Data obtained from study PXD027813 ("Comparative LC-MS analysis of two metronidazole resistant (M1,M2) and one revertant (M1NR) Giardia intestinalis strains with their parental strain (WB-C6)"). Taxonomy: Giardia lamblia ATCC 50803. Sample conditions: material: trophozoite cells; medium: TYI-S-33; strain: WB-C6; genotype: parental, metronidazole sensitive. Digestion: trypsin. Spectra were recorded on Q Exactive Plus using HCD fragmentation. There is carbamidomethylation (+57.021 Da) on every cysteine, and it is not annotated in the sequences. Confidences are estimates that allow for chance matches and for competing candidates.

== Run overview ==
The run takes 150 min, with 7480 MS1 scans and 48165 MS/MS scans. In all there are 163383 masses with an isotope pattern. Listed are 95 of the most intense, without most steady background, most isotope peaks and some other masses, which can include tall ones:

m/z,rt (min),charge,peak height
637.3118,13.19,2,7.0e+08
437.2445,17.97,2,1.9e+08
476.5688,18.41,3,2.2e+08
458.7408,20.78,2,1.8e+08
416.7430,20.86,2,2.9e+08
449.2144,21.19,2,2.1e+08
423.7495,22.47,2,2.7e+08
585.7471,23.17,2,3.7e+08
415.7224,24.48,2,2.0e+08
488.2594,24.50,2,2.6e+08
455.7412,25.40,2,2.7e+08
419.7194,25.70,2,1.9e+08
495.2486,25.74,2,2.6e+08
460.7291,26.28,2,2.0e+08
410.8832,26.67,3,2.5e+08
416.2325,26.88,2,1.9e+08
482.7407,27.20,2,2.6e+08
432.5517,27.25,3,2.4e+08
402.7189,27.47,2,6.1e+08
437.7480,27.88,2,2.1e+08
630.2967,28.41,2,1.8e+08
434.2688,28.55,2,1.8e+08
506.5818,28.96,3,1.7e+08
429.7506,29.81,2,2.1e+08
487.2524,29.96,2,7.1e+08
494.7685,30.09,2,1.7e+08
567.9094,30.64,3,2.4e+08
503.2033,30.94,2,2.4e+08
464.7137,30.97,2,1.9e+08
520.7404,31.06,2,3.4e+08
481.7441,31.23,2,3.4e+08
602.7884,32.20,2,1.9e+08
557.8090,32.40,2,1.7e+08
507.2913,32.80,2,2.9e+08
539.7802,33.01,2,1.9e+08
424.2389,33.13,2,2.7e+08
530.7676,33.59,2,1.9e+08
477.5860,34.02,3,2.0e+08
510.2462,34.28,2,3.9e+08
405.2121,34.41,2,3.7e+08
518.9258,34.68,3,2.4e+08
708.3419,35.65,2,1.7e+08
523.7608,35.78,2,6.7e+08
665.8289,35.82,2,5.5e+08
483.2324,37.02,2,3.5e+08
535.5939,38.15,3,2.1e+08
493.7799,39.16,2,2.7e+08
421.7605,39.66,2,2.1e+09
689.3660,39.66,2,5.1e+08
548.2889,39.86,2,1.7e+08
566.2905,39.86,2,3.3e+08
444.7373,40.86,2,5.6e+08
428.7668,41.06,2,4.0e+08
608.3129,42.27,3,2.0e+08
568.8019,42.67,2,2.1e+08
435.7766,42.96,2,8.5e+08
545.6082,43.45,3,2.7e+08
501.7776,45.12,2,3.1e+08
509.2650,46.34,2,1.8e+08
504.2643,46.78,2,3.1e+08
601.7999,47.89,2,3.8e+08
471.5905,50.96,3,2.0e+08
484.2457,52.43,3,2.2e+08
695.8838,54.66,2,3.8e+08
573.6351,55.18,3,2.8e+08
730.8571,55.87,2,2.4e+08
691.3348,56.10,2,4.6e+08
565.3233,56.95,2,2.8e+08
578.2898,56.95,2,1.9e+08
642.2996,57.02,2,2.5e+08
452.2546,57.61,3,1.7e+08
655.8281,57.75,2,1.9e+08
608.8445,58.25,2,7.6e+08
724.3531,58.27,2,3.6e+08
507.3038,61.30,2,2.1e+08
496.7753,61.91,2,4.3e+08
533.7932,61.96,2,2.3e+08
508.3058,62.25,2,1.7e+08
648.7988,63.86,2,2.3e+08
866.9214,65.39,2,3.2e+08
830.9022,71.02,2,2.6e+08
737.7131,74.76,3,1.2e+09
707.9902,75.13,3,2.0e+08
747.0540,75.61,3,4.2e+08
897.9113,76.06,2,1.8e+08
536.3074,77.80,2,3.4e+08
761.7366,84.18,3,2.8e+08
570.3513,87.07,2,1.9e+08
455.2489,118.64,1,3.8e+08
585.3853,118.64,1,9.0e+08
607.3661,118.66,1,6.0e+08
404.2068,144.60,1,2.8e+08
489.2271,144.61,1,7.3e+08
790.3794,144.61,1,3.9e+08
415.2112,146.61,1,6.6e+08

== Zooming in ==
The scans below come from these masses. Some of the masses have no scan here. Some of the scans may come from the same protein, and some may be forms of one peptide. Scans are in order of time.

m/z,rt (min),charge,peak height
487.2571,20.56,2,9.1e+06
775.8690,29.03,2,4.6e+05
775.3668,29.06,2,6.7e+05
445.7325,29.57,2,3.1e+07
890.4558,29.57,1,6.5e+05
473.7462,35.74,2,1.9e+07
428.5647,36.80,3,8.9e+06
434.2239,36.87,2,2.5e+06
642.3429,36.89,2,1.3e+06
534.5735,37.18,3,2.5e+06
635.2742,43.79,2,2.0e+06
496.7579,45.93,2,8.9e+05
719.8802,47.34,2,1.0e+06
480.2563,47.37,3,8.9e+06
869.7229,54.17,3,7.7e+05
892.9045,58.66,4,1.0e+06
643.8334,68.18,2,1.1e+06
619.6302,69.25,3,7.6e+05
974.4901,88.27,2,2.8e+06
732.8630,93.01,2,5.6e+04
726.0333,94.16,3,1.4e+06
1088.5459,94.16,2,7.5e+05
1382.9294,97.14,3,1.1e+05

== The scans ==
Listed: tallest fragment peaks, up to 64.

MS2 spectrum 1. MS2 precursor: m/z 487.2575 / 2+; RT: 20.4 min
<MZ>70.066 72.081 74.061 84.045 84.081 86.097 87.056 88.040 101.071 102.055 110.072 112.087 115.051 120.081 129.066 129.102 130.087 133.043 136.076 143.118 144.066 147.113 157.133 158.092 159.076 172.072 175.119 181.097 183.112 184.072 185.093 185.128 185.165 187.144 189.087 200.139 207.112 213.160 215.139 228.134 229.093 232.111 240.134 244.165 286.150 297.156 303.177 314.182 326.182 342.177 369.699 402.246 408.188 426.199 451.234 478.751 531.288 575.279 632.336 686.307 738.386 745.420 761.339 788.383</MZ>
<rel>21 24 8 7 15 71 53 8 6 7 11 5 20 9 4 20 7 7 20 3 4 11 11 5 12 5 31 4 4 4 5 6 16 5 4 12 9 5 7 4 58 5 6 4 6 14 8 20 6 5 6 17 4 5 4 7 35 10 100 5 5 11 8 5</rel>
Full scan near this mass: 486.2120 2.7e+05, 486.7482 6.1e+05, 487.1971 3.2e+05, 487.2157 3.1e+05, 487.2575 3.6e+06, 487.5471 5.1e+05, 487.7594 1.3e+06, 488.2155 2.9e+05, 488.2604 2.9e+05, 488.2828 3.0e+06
Sequence: GGNITEVQR (confident)
Protein: Ankyrin repeat protein 1 (GL50803_0017053, A8BNS7)
Fragment matches:
- y5, 632.336
- immonium L/I, 86.097
- b3, 229.093
- a2, 87.056
- y4, 531.288
- y1, 175.119
- immonium V, 72.081
- b2, 115.051
- a4, 314.182
- y3, 402.246
- int(NI-CO), 200.139
- y6, 745.420
- immonium T, 74.061
- y2, 303.177
- immonium E-H2O, 84.045
- int(IT), 215.139
- immonium E, 102.055
- immonium Q, 101.071
- y2-NH3, 286.150
- b5-NH3, 426.199
- int(GN), 172.072
- b4, 342.177
- immonium R-NH3, 112.087
- int(IT-CO), 187.144
- y1-NH3, 158.092
- int(NI), 228.134

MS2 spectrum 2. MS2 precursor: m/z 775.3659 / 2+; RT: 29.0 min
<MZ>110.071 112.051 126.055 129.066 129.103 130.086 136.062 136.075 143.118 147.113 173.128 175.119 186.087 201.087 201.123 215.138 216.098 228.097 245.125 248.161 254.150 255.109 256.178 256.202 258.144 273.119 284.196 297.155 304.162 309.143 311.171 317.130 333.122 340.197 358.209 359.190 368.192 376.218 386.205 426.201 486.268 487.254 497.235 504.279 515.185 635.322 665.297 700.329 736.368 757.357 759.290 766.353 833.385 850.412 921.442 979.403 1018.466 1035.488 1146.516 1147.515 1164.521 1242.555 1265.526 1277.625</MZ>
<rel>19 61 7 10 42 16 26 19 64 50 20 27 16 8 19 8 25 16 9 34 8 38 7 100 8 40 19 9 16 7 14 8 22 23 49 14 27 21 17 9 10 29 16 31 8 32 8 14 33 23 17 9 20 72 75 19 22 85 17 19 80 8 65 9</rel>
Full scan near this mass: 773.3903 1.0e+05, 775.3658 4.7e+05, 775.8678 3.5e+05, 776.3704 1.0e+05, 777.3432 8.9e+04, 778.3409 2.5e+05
Sequence: AGGSLENANTMQQTK (confident)
Protein: Qc-SNARE 2 (GL50803_007590, A8BSI1)
Fragment matches:
- y9, 1035.488
- y10, 1164.521
- y8, 921.442
- y7, 850.412
- y1, 147.113
- y3-H2O, 358.209
- y1-H2O, 129.103
- b4, 273.119
- b4-H2O, 255.109
- y2, 248.161
- y6, 736.368
- y5, 635.322
- y4, 504.279
- y4-NH3, 487.254
- b5-H2O, 368.192
- int(NT), 216.098
- y9-NH3, 1018.466
- y3, 376.218
- int(SL-CO), 173.128
- y7-NH3, 833.385
- y10-NH3, 1147.515
- int(SL), 201.123
- y10-H2O, 1146.516
- b5, 386.205
- y1-NH3, 130.086
- b3, 186.087
- b6-H2O, 497.235
- b8, 700.329
- y3-NH3, 359.190
- y4-H2O, 486.268
- b2, 129.066
- y11, 1277.625
- a4, 245.125
- int(GSL), 258.144

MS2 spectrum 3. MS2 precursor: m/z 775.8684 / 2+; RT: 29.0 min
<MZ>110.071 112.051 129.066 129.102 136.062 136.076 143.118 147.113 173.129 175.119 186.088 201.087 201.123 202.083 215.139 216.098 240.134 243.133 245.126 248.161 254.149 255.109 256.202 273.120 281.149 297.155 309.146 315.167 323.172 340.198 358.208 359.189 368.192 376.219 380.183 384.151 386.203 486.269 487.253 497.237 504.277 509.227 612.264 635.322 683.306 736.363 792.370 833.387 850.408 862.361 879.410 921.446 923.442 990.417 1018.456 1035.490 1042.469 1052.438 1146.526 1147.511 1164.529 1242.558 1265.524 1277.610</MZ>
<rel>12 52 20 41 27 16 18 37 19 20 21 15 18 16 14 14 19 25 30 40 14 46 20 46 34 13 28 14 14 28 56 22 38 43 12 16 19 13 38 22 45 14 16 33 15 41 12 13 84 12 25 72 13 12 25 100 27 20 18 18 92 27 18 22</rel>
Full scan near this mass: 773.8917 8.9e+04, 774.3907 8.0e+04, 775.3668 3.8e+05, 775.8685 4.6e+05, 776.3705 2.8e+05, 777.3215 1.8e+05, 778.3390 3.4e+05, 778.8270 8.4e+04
Sequence: AGGSLENANTMQQTK at M+1 (confident)
Protein: Qc-SNARE 2 (GL50803_007590, A8BSI1)
Fragment matches:
- y9, 1035.490
- y10, 1164.529
- y7, 850.408
- y8, 921.446
- y3-H2O, 358.208
- b4, 273.120
- b4-H2O, 255.109
- y4, 504.277
- y3, 376.219
- y6, 736.363
- y1-H2O, 129.102
- y2, 248.161
- b5-H2O, 368.192
- y4-NH3, 487.253
- y1, 147.113
- y5, 635.322
- a4, 245.126
- int(LE), 243.133
- y9-NH3, 1018.456
- b6-H2O, 497.237
- y11, 1277.610
- y3-NH3, 359.189
- b3, 186.088
- b2, 129.066
- int(SL-CO), 173.129
- b5, 386.203
- y10-H2O, 1146.526
- int(SL), 201.123
- y10-NH3, 1147.511
- b7-NH3, 612.264
- int(GGS), 202.083
- b8-NH3, 683.306
- int(LE-CO), 215.139
- int(NT), 216.098
- int(GGSL), 315.167
- y4-H2O, 486.269
- y7-NH3, 833.387

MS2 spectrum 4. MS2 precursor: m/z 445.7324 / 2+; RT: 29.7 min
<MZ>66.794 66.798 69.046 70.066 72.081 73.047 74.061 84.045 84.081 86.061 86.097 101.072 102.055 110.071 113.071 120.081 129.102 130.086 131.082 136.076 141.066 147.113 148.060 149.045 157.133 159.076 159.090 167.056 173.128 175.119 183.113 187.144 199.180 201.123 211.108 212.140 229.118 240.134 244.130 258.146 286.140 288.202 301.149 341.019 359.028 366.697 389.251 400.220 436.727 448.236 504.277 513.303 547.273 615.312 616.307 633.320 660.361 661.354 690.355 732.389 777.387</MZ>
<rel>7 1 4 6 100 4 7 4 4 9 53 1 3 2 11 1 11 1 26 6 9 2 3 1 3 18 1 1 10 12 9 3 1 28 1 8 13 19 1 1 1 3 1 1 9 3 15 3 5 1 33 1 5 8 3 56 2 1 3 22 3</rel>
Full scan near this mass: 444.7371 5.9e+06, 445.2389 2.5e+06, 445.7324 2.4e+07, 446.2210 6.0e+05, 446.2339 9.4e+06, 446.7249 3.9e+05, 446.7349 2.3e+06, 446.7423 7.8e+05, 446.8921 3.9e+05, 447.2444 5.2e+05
Sequence: GTVEDTLR (confident)
Protein: Ankyrin repeat protein 1 (GL50803_0017053, A8BNS7)
Fragment matches:
- immonium V, 72.081
- y5, 633.320
- immonium L/I, 86.097
- y4, 504.277
- int(TV), 201.123
- a2, 131.082
- y6, 732.389
- b3-H2O, 240.134
- b2, 159.076
- y3, 389.251
- int(VE), 229.118
- y1, 175.119
- int(TV-CO), 173.128
- b2-H2O, 141.066
- int(TV-H2O), 183.113
- y5-H2O, 615.312
- immonium T, 74.061
- precursor-H2O++, 436.727
- immonium E-H2O, 84.045
- immonium E, 102.055
- y6++, 366.697
- y2, 288.202
- int(VE-H2O), 211.108
- y4-NH3++, 244.130
- b3, 258.146

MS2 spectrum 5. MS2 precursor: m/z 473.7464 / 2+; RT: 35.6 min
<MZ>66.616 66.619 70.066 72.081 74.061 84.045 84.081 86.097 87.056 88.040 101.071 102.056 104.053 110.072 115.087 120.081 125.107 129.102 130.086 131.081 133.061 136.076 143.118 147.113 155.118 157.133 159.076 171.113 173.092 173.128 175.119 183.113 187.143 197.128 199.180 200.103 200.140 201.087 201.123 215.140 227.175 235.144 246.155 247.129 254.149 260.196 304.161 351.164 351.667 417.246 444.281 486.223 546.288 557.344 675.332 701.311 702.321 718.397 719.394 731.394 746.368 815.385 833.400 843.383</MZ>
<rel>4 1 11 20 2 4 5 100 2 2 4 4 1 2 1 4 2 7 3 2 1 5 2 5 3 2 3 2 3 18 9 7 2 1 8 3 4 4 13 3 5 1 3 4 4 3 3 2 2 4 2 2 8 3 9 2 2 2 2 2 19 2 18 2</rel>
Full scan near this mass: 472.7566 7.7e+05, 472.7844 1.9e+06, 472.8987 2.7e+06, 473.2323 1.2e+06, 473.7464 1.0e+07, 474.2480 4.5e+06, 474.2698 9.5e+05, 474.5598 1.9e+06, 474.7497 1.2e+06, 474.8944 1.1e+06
Sequence: LSAEEIER (confident)
Protein: Ankyrin repeat protein 1 (GL50803_0017053, A8BNS7)
Fragment matches:
- immonium L/I, 86.097
- y6, 746.368
- y7, 833.400
- a2, 173.128
- b2, 201.123
- y1, 175.119
- y5, 675.332
- y4, 546.288
- b2-H2O, 183.113
- b3-H2O, 254.149
- y3, 417.246
- immonium E-H2O, 84.045
- immonium E, 102.056
- int(AE), 201.087
- int(SA), 159.076
- y2, 304.161
- int(AE-CO), 173.092
- int(SA-CO), 131.081
- y7-H2O, 815.385

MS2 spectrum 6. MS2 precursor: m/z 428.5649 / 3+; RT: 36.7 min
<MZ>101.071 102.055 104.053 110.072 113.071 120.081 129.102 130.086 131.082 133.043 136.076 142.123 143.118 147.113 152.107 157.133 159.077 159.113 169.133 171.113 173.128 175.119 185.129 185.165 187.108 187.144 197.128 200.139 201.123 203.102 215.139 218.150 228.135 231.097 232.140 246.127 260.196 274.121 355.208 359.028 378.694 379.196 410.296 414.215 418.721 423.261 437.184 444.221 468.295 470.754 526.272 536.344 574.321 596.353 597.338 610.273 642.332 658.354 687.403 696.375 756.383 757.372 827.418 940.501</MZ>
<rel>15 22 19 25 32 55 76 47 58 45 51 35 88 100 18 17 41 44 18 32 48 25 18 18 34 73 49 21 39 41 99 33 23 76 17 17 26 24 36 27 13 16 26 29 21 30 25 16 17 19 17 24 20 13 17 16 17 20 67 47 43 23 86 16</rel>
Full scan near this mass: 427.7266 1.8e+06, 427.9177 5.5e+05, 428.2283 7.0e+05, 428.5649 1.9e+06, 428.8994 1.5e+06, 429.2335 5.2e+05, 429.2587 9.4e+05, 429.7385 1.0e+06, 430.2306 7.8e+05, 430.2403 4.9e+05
Sequence: LTEIACQLHAK (confident)
Protein: Ankyrin repeat protein 1 (GL50803_0017053, A8BNS7)
Fragment matches:
- y1, 147.113
- b2, 215.139
- y7, 827.418
- y1-H2O, 129.102
- a2, 187.144
- b2-H2O, 197.128
- y1-NH3, 130.086
- immonium C(cam), 133.043
- y6, 756.383
- y2-NH3, 201.123
- y3, 355.208
- y2, 218.150
- y7++, 414.215
- immonium H, 110.072
- immonium E, 102.055
- y2-H2O, 200.139
- y8++, 470.754
- y4, 468.295
- y9-H2O++, 526.272
- y8, 940.501
- immonium Q, 101.071
- y5, 596.353
- y6++, 378.694

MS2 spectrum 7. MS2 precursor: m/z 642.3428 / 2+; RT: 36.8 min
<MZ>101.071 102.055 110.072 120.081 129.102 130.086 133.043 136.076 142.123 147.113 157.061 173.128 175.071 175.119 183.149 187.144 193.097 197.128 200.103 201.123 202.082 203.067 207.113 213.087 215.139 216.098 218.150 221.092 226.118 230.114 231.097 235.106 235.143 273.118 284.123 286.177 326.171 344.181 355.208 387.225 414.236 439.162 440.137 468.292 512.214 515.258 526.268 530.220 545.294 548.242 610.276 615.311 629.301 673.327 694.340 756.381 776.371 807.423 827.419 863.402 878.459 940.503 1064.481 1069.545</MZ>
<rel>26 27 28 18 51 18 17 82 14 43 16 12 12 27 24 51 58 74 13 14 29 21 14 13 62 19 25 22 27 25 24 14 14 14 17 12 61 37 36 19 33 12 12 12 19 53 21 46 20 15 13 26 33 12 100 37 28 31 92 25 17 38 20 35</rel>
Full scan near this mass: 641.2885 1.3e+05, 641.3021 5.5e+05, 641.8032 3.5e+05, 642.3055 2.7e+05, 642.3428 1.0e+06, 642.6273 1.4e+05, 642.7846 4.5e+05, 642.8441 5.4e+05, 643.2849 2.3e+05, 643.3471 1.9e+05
The same neutral mass as scan 6, in a different charge state and at about the same time. Recurring here: that scan's b2, y1, y2, y3, y4, y6, y7 and y8.
Sequence: LTEIACQLHAK (confident)
Protein: Ankyrin repeat protein 1 (GL50803_0017053, A8BNS7)
Fragment matches:
- y7, 827.419
- b2-H2O, 197.128
- b2, 215.139
- b3-H2O, 326.171
- a2, 187.144
- y1-H2O, 129.102
- y1, 147.113
- y8, 940.503
- b3, 344.181
- y6, 756.381
- y3, 355.208
- y9, 1069.545
- immonium H, 110.072
- immonium E, 102.055
- immonium Q, 101.071
- y2, 218.150
- y9-H2O++, 526.268
- y1-NH3, 130.086
- immonium C(cam), 133.043
- y2-NH3, 201.123
- y4, 468.292

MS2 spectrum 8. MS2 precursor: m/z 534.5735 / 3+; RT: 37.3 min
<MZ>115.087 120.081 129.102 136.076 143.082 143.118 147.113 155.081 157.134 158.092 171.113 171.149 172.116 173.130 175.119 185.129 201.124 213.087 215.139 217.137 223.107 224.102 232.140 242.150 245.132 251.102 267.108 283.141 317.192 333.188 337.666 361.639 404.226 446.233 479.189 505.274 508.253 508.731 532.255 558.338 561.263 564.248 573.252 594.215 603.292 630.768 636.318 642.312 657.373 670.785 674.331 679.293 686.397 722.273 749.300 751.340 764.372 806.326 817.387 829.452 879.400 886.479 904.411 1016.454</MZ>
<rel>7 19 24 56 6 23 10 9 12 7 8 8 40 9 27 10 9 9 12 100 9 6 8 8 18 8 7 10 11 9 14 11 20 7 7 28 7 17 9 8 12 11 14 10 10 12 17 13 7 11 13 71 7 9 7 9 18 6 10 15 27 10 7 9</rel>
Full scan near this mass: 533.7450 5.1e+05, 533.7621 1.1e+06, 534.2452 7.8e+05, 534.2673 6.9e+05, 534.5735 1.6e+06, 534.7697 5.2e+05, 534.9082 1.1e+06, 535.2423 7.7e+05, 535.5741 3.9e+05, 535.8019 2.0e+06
Sequence: MLPDEHDQMTATGR (confident)
Protein: Ankyrin repeat protein 1 (GL50803_0017053, A8BNS7)
Fragment matches:
- a2, 217.137
- y12++, 679.293
- y5, 505.274
- y1, 175.119
- y8, 879.400
- y4, 404.226
- y7, 764.372
- b2, 245.132
- y6, 636.318
- y9++, 508.731
- y10++, 573.252
- y11++, 630.768
- y12-NH3++, 670.785
- y10-H2O++, 564.248
- int(PDEHD), 594.215
- y3, 333.188
- y9, 1016.454
- int(PDEHDQ), 722.273
- int(PD), 213.087
- y2, 232.140
- y1-NH3, 158.092
- int(PDEH), 479.189
- int(EH), 267.108

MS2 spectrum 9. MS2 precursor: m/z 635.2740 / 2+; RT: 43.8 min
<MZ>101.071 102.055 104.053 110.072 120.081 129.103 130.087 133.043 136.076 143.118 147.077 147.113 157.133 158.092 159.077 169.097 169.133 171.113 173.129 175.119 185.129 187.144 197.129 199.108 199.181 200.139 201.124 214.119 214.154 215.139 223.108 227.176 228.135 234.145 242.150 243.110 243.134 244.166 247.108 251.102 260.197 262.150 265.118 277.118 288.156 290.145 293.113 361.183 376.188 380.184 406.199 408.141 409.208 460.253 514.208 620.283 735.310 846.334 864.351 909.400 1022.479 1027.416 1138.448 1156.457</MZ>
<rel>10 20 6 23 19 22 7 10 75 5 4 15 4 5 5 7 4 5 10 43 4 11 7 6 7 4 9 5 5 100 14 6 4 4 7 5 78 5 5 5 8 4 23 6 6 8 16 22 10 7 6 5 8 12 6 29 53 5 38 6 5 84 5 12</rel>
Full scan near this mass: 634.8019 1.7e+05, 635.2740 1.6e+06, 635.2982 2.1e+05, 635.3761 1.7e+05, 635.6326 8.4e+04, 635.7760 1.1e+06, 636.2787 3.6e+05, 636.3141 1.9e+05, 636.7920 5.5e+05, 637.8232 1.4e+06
Sequence: LEYEDCVADR (confident)
Protein: Ankyrin repeat protein 1 (GL50803_0017053, A8BNS7)
Fragment matches:
- a2, 215.139
- y8, 1027.416
- b2, 243.134
- immonium Y, 136.076
- y6, 735.310
- y1, 175.119
- y7, 864.351
- y5, 620.283
- int(EY-CO), 265.118
- y3, 361.183
- immonium E, 102.055
- int(EY), 293.113
- y9, 1156.457
- y4, 460.253
- immonium C(cam), 133.043
- y2, 290.145
- y8++, 514.208
- b3, 406.199
- int(YED), 408.141
- int(VA-CO), 143.118
- y9-H2O, 1138.448
- y1-NH3, 158.092
- y7-H2O, 846.334
- int(VA), 171.113

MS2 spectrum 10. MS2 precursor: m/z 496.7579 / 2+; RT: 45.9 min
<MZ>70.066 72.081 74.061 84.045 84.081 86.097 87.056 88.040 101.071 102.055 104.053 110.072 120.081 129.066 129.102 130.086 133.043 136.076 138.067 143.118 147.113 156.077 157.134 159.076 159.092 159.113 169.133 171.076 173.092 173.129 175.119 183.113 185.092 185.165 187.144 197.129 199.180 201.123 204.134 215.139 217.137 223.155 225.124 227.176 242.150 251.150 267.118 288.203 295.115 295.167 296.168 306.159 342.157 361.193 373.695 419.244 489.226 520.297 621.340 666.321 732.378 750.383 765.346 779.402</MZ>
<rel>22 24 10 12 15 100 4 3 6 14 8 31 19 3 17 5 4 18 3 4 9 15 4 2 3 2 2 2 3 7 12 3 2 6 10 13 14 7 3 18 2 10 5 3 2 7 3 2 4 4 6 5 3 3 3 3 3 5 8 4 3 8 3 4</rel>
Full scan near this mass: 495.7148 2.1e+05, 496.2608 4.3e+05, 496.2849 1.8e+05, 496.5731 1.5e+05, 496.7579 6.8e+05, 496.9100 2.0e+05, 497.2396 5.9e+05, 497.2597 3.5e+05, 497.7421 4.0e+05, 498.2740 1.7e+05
Sequence: EIETTLMR (confident)
Protein: Qc-SNARE 2 (GL50803_007590, A8BSI1)
Fragment matches:
- immonium L/I, 86.097
- a2, 215.139
- a1, 102.055
- y1, 175.119
- immonium E-H2O, 84.045
- immonium T, 74.061
- immonium M, 104.053
- y6, 750.383
- y5, 621.340
- b2-H2O, 225.124
- y2, 306.159
- y4, 520.297
- y3, 419.244
- y6-H2O, 732.378

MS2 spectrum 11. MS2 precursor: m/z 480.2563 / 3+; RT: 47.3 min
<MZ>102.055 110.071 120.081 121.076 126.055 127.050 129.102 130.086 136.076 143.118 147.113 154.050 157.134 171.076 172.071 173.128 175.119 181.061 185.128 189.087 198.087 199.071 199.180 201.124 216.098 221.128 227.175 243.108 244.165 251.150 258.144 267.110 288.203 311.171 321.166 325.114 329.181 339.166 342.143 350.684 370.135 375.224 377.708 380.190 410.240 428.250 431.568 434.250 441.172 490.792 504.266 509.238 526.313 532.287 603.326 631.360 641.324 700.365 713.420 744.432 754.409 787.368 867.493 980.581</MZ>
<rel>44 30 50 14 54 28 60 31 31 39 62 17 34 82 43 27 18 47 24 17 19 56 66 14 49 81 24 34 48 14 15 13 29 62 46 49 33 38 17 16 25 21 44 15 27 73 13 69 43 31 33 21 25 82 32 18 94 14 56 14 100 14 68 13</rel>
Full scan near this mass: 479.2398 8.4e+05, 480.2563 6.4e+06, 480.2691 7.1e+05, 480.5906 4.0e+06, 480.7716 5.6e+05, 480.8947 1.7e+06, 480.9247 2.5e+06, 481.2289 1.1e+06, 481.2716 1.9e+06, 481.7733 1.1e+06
Sequence: ESGNALIIHEVEK (confident)
Protein: Ankyrin repeat protein 1 (GL50803_0017053, A8BNS7)
Fragment matches:
- y6, 754.409
- y5, 641.324
- y7++, 434.250
- y7, 867.493
- y1, 147.113
- y1-H2O, 129.102
- b2-H2O, 199.071
- y5++, 321.166
- a1, 102.055
- y6++, 377.708
- b5-H2O, 441.172
- int(GNA), 243.108
- y4, 504.266
- y11-NH3++, 603.326
- y8++, 490.792
- y1-NH3, 130.086
- immonium H, 110.071
- b4-H2O, 370.135
- y9++, 526.313
- y3, 375.224
- a2, 189.087
- y2-H2O, 258.144
- int(IHE), 380.190
- y8, 980.581

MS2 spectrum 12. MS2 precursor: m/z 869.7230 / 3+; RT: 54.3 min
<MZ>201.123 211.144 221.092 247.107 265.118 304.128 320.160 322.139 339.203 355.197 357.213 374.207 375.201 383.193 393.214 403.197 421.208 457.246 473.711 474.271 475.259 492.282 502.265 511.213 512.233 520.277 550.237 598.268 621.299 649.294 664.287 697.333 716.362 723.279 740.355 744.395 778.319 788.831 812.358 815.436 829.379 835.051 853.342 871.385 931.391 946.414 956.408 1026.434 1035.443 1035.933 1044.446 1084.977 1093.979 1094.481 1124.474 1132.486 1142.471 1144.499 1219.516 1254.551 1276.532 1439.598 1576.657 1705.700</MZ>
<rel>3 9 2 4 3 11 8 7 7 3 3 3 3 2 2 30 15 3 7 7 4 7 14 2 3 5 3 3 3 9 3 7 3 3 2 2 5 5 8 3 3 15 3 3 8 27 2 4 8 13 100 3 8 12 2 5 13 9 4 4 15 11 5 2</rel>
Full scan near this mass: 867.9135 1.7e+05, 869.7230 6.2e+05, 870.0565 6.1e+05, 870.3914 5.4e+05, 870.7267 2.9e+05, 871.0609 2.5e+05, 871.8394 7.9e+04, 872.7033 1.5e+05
Sequence: VGYTVPEGVEHYGSGEPANNGTCGR (confident)
Protein: Ankyrin repeat protein 1 (GL50803_0017053, A8BNS7)
Fragment matches:
- y20++, 1044.446
- b4-H2O, 403.197
- y9, 946.414
- b4, 421.208
- y13, 1276.532
- b5-H2O, 502.265
- y20-NH3++, 1035.933
- y21++ isotope, 1094.481
- int(GYT-H2O), 304.128
- y14, 1439.598
- y22++, 1144.499
- int(PEGVEH), 649.294
- y18++, 931.391
- y20-H2O++, 1035.443
- y21++, 1093.979
- b3, 320.160
- a5, 492.282
- int(GYT), 322.139
- y9++, 473.711
- y15, 1576.657
- y15++, 788.831
- y7, 778.319
- b5, 520.277
- y11, 1132.486
- int(YT-H2O), 247.107
- y24++, 1254.551
- y12, 1219.516
- int(YT), 265.118
- y6, 664.287
- int(PEGVE), 512.233
- int(TV), 201.123
- y5, 550.237
- y21-H2O++, 1084.977
- a4, 393.214
- y16, 1705.700
- int(VPEG), 383.193
- int(GY), 221.092

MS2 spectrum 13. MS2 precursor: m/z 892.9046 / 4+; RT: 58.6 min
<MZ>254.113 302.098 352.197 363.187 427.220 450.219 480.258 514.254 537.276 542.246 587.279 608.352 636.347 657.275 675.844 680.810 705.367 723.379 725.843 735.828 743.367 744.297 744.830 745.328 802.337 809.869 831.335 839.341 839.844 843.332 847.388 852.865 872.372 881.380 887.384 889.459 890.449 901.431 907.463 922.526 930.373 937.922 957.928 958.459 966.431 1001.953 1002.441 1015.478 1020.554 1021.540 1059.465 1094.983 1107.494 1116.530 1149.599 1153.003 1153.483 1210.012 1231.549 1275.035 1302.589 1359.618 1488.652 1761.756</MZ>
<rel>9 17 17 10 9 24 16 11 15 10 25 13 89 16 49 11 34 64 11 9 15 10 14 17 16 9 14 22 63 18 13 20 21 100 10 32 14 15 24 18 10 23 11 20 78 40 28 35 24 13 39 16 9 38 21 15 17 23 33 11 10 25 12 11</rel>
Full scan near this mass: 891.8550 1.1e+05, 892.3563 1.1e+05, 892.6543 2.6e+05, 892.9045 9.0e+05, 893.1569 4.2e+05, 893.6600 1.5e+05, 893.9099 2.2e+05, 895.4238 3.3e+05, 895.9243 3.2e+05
Sequence: THLQGVSPSLEDDADAGLGTDEGADTGGGTGVHSSEK at M+1 (confident)
Protein: Qc-SNARE 2 (GL50803_007590, A8BSI1)
Fragment matches:
- y19++, 881.380
- b6, 636.347
- y21++, 966.431
- b7, 723.379
- y22++, 1001.953
- y23++, 1059.465
- y12, 1116.530
- y11, 1015.478
- b7-H2O, 705.367
- y13, 1231.549
- b9-H2O, 889.459
- y5, 587.279
- y15, 1359.618
- b9, 907.463
- y4, 450.219
- b10, 1020.554
- y20++, 937.922
- y26++, 1210.012
- b11, 1149.599
- y19-H2O++, 872.372
- y18++, 852.865
- y10, 958.459
- b3, 352.197
- int(DDA), 302.098
- y16++ isotope, 745.328
- b4, 480.258
- int(PSLEDD), 657.275
- y24++, 1094.983
- y17++, 802.337
- y7, 743.367
- y9, 901.431
- b5, 537.276
- y16++, 744.830
- b17++, 847.388
- a6, 608.352
- y16, 1488.652
- b14++, 725.843
- y21-NH3++, 957.928
- y19, 1761.756
- y3, 363.187
- int(PSLED), 542.246
- y14, 1302.589
- int(PSLE), 427.220
- b16-H2O++, 809.869
- y16-H2O++, 735.828

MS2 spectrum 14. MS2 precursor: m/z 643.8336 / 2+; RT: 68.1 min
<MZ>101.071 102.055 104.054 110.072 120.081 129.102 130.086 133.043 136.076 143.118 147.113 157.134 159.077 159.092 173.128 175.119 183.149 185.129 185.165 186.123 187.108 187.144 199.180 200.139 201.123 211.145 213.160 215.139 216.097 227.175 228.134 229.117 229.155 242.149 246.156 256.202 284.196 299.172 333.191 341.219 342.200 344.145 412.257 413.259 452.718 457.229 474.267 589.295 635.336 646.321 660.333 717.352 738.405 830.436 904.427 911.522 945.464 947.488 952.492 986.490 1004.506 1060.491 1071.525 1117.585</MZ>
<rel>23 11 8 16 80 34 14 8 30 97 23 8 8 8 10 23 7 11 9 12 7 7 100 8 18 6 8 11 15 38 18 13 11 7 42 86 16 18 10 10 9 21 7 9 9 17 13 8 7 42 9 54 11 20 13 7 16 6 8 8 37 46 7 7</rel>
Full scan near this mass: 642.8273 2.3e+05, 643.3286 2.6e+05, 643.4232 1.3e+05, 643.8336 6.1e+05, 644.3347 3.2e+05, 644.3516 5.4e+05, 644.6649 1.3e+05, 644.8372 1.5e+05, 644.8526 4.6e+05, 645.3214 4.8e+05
Sequence: LIDDLGADIDAR (confident)
Protein: Qc-SNARE 2 (GL50803_007590, A8BSI1)
Fragment matches:
- a2, 199.180
- y7, 717.352
- y10, 1060.491
- y2, 246.156
- b2, 227.175
- y1, 175.119
- int(IDD), 344.145
- y8, 830.436
- b4, 457.229
- y9, 945.464
- y4, 474.267
- y6, 660.333
- b3, 342.200
- y5, 589.295
- int(LGA), 242.149

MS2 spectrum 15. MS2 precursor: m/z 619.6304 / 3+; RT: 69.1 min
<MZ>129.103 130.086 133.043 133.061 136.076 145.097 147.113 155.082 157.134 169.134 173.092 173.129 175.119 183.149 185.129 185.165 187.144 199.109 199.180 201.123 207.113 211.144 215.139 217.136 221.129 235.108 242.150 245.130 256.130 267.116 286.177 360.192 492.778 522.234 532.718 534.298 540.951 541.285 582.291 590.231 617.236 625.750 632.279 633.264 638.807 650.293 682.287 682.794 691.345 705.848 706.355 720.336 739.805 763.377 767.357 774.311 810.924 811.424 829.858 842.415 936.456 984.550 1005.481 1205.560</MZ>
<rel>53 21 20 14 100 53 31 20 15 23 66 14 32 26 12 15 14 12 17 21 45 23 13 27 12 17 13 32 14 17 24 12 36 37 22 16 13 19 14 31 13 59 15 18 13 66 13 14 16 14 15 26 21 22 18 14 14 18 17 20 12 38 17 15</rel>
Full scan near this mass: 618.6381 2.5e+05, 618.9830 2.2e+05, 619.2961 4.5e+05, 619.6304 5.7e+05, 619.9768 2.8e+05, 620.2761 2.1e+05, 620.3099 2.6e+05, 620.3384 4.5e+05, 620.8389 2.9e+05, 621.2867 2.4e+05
Sequence: TALMYAAEYGHLECVK at M+1 (confident)
Protein: Ankyrin repeat protein 1 (GL50803_0017053, A8BNS7)
Fragment matches:
- immonium Y, 136.076
- b2, 173.092
- a2, 145.097
- y1-H2O, 129.103
- y1, 147.113
- y12++, 720.336
- b3, 286.177
- y1-NH3, 130.086
- y7, 842.415
- immonium C(cam), 133.043
- b2-H2O, 155.082
- y8, 1005.481
- y10, 1205.560
- y11++, 638.807

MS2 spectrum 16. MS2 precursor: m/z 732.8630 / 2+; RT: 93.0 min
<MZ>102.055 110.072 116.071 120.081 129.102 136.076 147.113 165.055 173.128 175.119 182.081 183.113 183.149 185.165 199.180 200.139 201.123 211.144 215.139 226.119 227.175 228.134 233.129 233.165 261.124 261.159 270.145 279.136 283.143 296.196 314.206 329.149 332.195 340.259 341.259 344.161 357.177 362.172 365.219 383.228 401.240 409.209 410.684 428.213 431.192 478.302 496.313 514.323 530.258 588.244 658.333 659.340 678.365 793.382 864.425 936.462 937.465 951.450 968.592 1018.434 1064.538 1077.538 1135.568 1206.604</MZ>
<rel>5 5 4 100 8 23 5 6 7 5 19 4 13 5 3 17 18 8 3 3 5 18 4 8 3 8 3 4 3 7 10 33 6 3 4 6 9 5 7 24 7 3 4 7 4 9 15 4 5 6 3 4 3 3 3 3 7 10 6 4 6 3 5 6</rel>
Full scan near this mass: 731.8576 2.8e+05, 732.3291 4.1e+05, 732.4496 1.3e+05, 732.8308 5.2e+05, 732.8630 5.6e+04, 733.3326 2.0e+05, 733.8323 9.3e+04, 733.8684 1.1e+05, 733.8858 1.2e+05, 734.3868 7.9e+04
Sequence: not identified

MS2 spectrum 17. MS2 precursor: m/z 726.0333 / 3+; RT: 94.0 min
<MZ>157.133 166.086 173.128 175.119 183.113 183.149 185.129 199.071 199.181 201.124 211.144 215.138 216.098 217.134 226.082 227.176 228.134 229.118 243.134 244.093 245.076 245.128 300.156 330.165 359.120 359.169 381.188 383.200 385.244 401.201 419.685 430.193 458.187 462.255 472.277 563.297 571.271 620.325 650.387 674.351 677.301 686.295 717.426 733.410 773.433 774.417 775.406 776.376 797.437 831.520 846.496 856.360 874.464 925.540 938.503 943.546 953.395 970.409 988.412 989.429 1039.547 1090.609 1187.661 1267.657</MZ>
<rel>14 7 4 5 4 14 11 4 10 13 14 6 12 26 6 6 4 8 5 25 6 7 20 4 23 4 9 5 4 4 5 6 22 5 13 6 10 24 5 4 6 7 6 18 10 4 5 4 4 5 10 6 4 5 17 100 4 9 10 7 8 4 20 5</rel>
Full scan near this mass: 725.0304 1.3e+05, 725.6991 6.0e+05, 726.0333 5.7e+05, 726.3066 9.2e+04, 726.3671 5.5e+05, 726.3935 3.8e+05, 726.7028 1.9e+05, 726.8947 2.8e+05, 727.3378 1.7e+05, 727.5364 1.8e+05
Sequence: NEDVIDSTNPFPLIGTSVEK at M+1 (confident)
Protein: Ankyrin repeat protein 1 (GL50803_0017053, A8BNS7)
Fragment matches:
- y9, 943.546
- int(PF-CO), 217.134
- b2, 244.093
- y6, 620.325
- b3, 359.120
- b4, 458.187
- y11, 1187.661
- y7, 733.410
- int(PL-CO), 183.149
- int(PL), 211.144
- y9++, 472.277
- int(ID-CO), 201.124
- a2, 216.098
- b9, 988.412
- int(LI-CO), 199.181
- y8, 846.496
- b5, 571.271
- b9-H2O, 970.409
- int(ID), 229.118
- b6, 686.295
- int(PF), 245.128
- y5, 563.297
- b8-H2O, 856.360
- int(LI), 227.176
- int(ED), 245.076
- b2-H2O, 226.082
- a4, 430.193
- y4, 462.255
- y9-H2O, 925.540
- int(NPF), 359.169
- int(LIGT), 385.244
- y10, 1090.609

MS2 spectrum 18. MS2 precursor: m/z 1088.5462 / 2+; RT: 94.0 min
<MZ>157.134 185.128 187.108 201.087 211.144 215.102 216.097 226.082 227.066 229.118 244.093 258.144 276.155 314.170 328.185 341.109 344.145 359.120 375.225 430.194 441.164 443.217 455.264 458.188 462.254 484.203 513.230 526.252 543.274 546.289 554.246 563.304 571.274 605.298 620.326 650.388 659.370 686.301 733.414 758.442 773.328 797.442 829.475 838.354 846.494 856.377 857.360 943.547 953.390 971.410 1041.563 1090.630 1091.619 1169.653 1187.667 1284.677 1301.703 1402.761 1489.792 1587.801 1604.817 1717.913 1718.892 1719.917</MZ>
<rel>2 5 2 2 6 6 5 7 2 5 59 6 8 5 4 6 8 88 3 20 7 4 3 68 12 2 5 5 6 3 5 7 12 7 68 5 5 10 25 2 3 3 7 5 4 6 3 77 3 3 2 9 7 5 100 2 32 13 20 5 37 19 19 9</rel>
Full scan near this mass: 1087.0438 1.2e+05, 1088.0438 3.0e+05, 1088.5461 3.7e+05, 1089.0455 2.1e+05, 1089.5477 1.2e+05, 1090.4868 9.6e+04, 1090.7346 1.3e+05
Sequence: NEDVIDSTNPFPLIGTSVEK at M+1 (confident)
Protein: Ankyrin repeat protein 1 (GL50803_0017053, A8BNS7)
Fragment matches:
- y11, 1187.667
- b3, 359.120
- y9, 943.547
- b4, 458.188
- y6, 620.326
- b2, 244.093
- y15, 1604.817
- y12, 1301.703
- y7, 733.414
- a4, 430.194
- y14, 1489.792
- y16, 1717.913
- y13, 1402.761
- y4, 462.254
- b5, 571.274
- b6, 686.301
- int(EDV), 344.145
- y2, 276.155
- y8-NH3, 829.475
- y5, 563.304
- b2-H2O, 226.082
- b4-NH3, 441.164
- y2-H2O, 258.144
- int(DV), 215.102
- a5, 543.274
- b3-H2O, 341.109
- int(PL), 211.144
- b8-H2O, 856.377
- a2, 216.097
- y11-H2O, 1169.653
- b5-NH3, 554.246
- y15-NH3, 1587.801
- int(ID), 229.118
- int(DVI), 328.185
- int(DVID), 443.217
- y8, 846.494
- int(PFPL), 455.264
- b8-NH3, 857.360
- y3, 375.225
- b7, 773.328
- b2-NH3, 227.066
- int(SV), 187.108
- y12-NH3, 1284.677

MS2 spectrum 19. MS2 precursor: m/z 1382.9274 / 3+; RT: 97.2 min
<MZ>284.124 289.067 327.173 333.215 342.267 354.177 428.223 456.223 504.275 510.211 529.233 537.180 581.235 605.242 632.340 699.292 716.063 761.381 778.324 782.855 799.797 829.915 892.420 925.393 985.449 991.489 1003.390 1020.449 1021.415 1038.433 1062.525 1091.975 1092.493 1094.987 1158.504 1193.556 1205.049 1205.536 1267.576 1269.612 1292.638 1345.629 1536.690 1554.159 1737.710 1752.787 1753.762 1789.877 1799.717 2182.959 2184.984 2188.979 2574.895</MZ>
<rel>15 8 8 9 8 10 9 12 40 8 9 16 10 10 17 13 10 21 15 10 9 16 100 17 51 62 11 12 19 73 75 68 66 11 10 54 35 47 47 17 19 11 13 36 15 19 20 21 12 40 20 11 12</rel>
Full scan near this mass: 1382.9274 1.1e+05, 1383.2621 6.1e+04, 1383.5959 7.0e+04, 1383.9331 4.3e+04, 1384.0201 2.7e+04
Sequence: unidentified

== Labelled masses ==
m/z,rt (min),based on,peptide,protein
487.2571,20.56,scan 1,GGNITEVQR,Ankyrin repeat protein 1 (A8BNS7)
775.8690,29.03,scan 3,AGGSLENANTMQQTK at M+1,Qc-SNARE 2 (A8BSI1)
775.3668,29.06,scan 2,AGGSLENANTMQQTK,Qc-SNARE 2 (A8BSI1)
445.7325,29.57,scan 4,GTVEDTLR,Ankyrin repeat protein 1 (A8BNS7)
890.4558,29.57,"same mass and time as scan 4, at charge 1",GTVEDTLR,Ankyrin repeat protein 1 (A8BNS7)
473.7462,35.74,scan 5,LSAEEIER,Ankyrin repeat protein 1 (A8BNS7)
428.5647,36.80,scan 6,LTEIACQLHAK,Ankyrin repeat protein 1 (A8BNS7)
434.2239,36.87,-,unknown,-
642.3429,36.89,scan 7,LTEIACQLHAK,Ankyrin repeat protein 1 (A8BNS7)
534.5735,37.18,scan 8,MLPDEHDQMTATGR,Ankyrin repeat protein 1 (A8BNS7)
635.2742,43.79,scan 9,LEYEDCVADR,Ankyrin repeat protein 1 (A8BNS7)
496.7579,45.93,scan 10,EIETTLMR,Qc-SNARE 2 (A8BSI1)
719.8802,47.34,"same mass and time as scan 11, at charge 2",ESGNALIIHEVEK,Ankyrin repeat protein 1 (A8BNS7)
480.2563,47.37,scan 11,ESGNALIIHEVEK,Ankyrin repeat protein 1 (A8BNS7)
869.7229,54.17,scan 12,VGYTVPEGVEHYGSGEPANNGTCGR,Ankyrin repeat protein 1 (A8BNS7)
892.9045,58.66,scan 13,THLQGVSPSLEDDADAGLGTDEGADTGGGTGVHSSEK at M+1,Qc-SNARE 2 (A8BSI1)
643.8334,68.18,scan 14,LIDDLGADIDAR,Qc-SNARE 2 (A8BSI1)
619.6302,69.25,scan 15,TALMYAAEYGHLECVK at M+1,Ankyrin repeat protein 1 (A8BNS7)
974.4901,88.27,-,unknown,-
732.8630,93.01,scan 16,unknown,-
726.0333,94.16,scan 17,NEDVIDSTNPFPLIGTSVEK at M+1,Ankyrin repeat protein 1 (A8BNS7)
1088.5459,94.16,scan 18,NEDVIDSTNPFPLIGTSVEK at M+1,Ankyrin repeat protein 1 (A8BNS7)
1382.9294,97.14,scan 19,unknown,-

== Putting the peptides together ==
- Scans 1, 4, 5, 6, 7, 8, 9, 11, 12, 15, 17 and 18: 10 peptides of Ankyrin repeat protein 1 (GL50803_0017053, A8BNS7). These scans cover residues 396-403, 470-494, 499-506, 528-547, 640-650, 868-876, 891-906, 909-918, 1002-1015 and 1023-1035 of its 1044 residues.
- Scans 2, 3, 10, 13 and 14: 4 peptides of Qc-SNARE 2 (GL50803_007590, A8BSI1). These scans cover residues 49-56, 62-98, 106-120 and 202-213 of its 257 residues.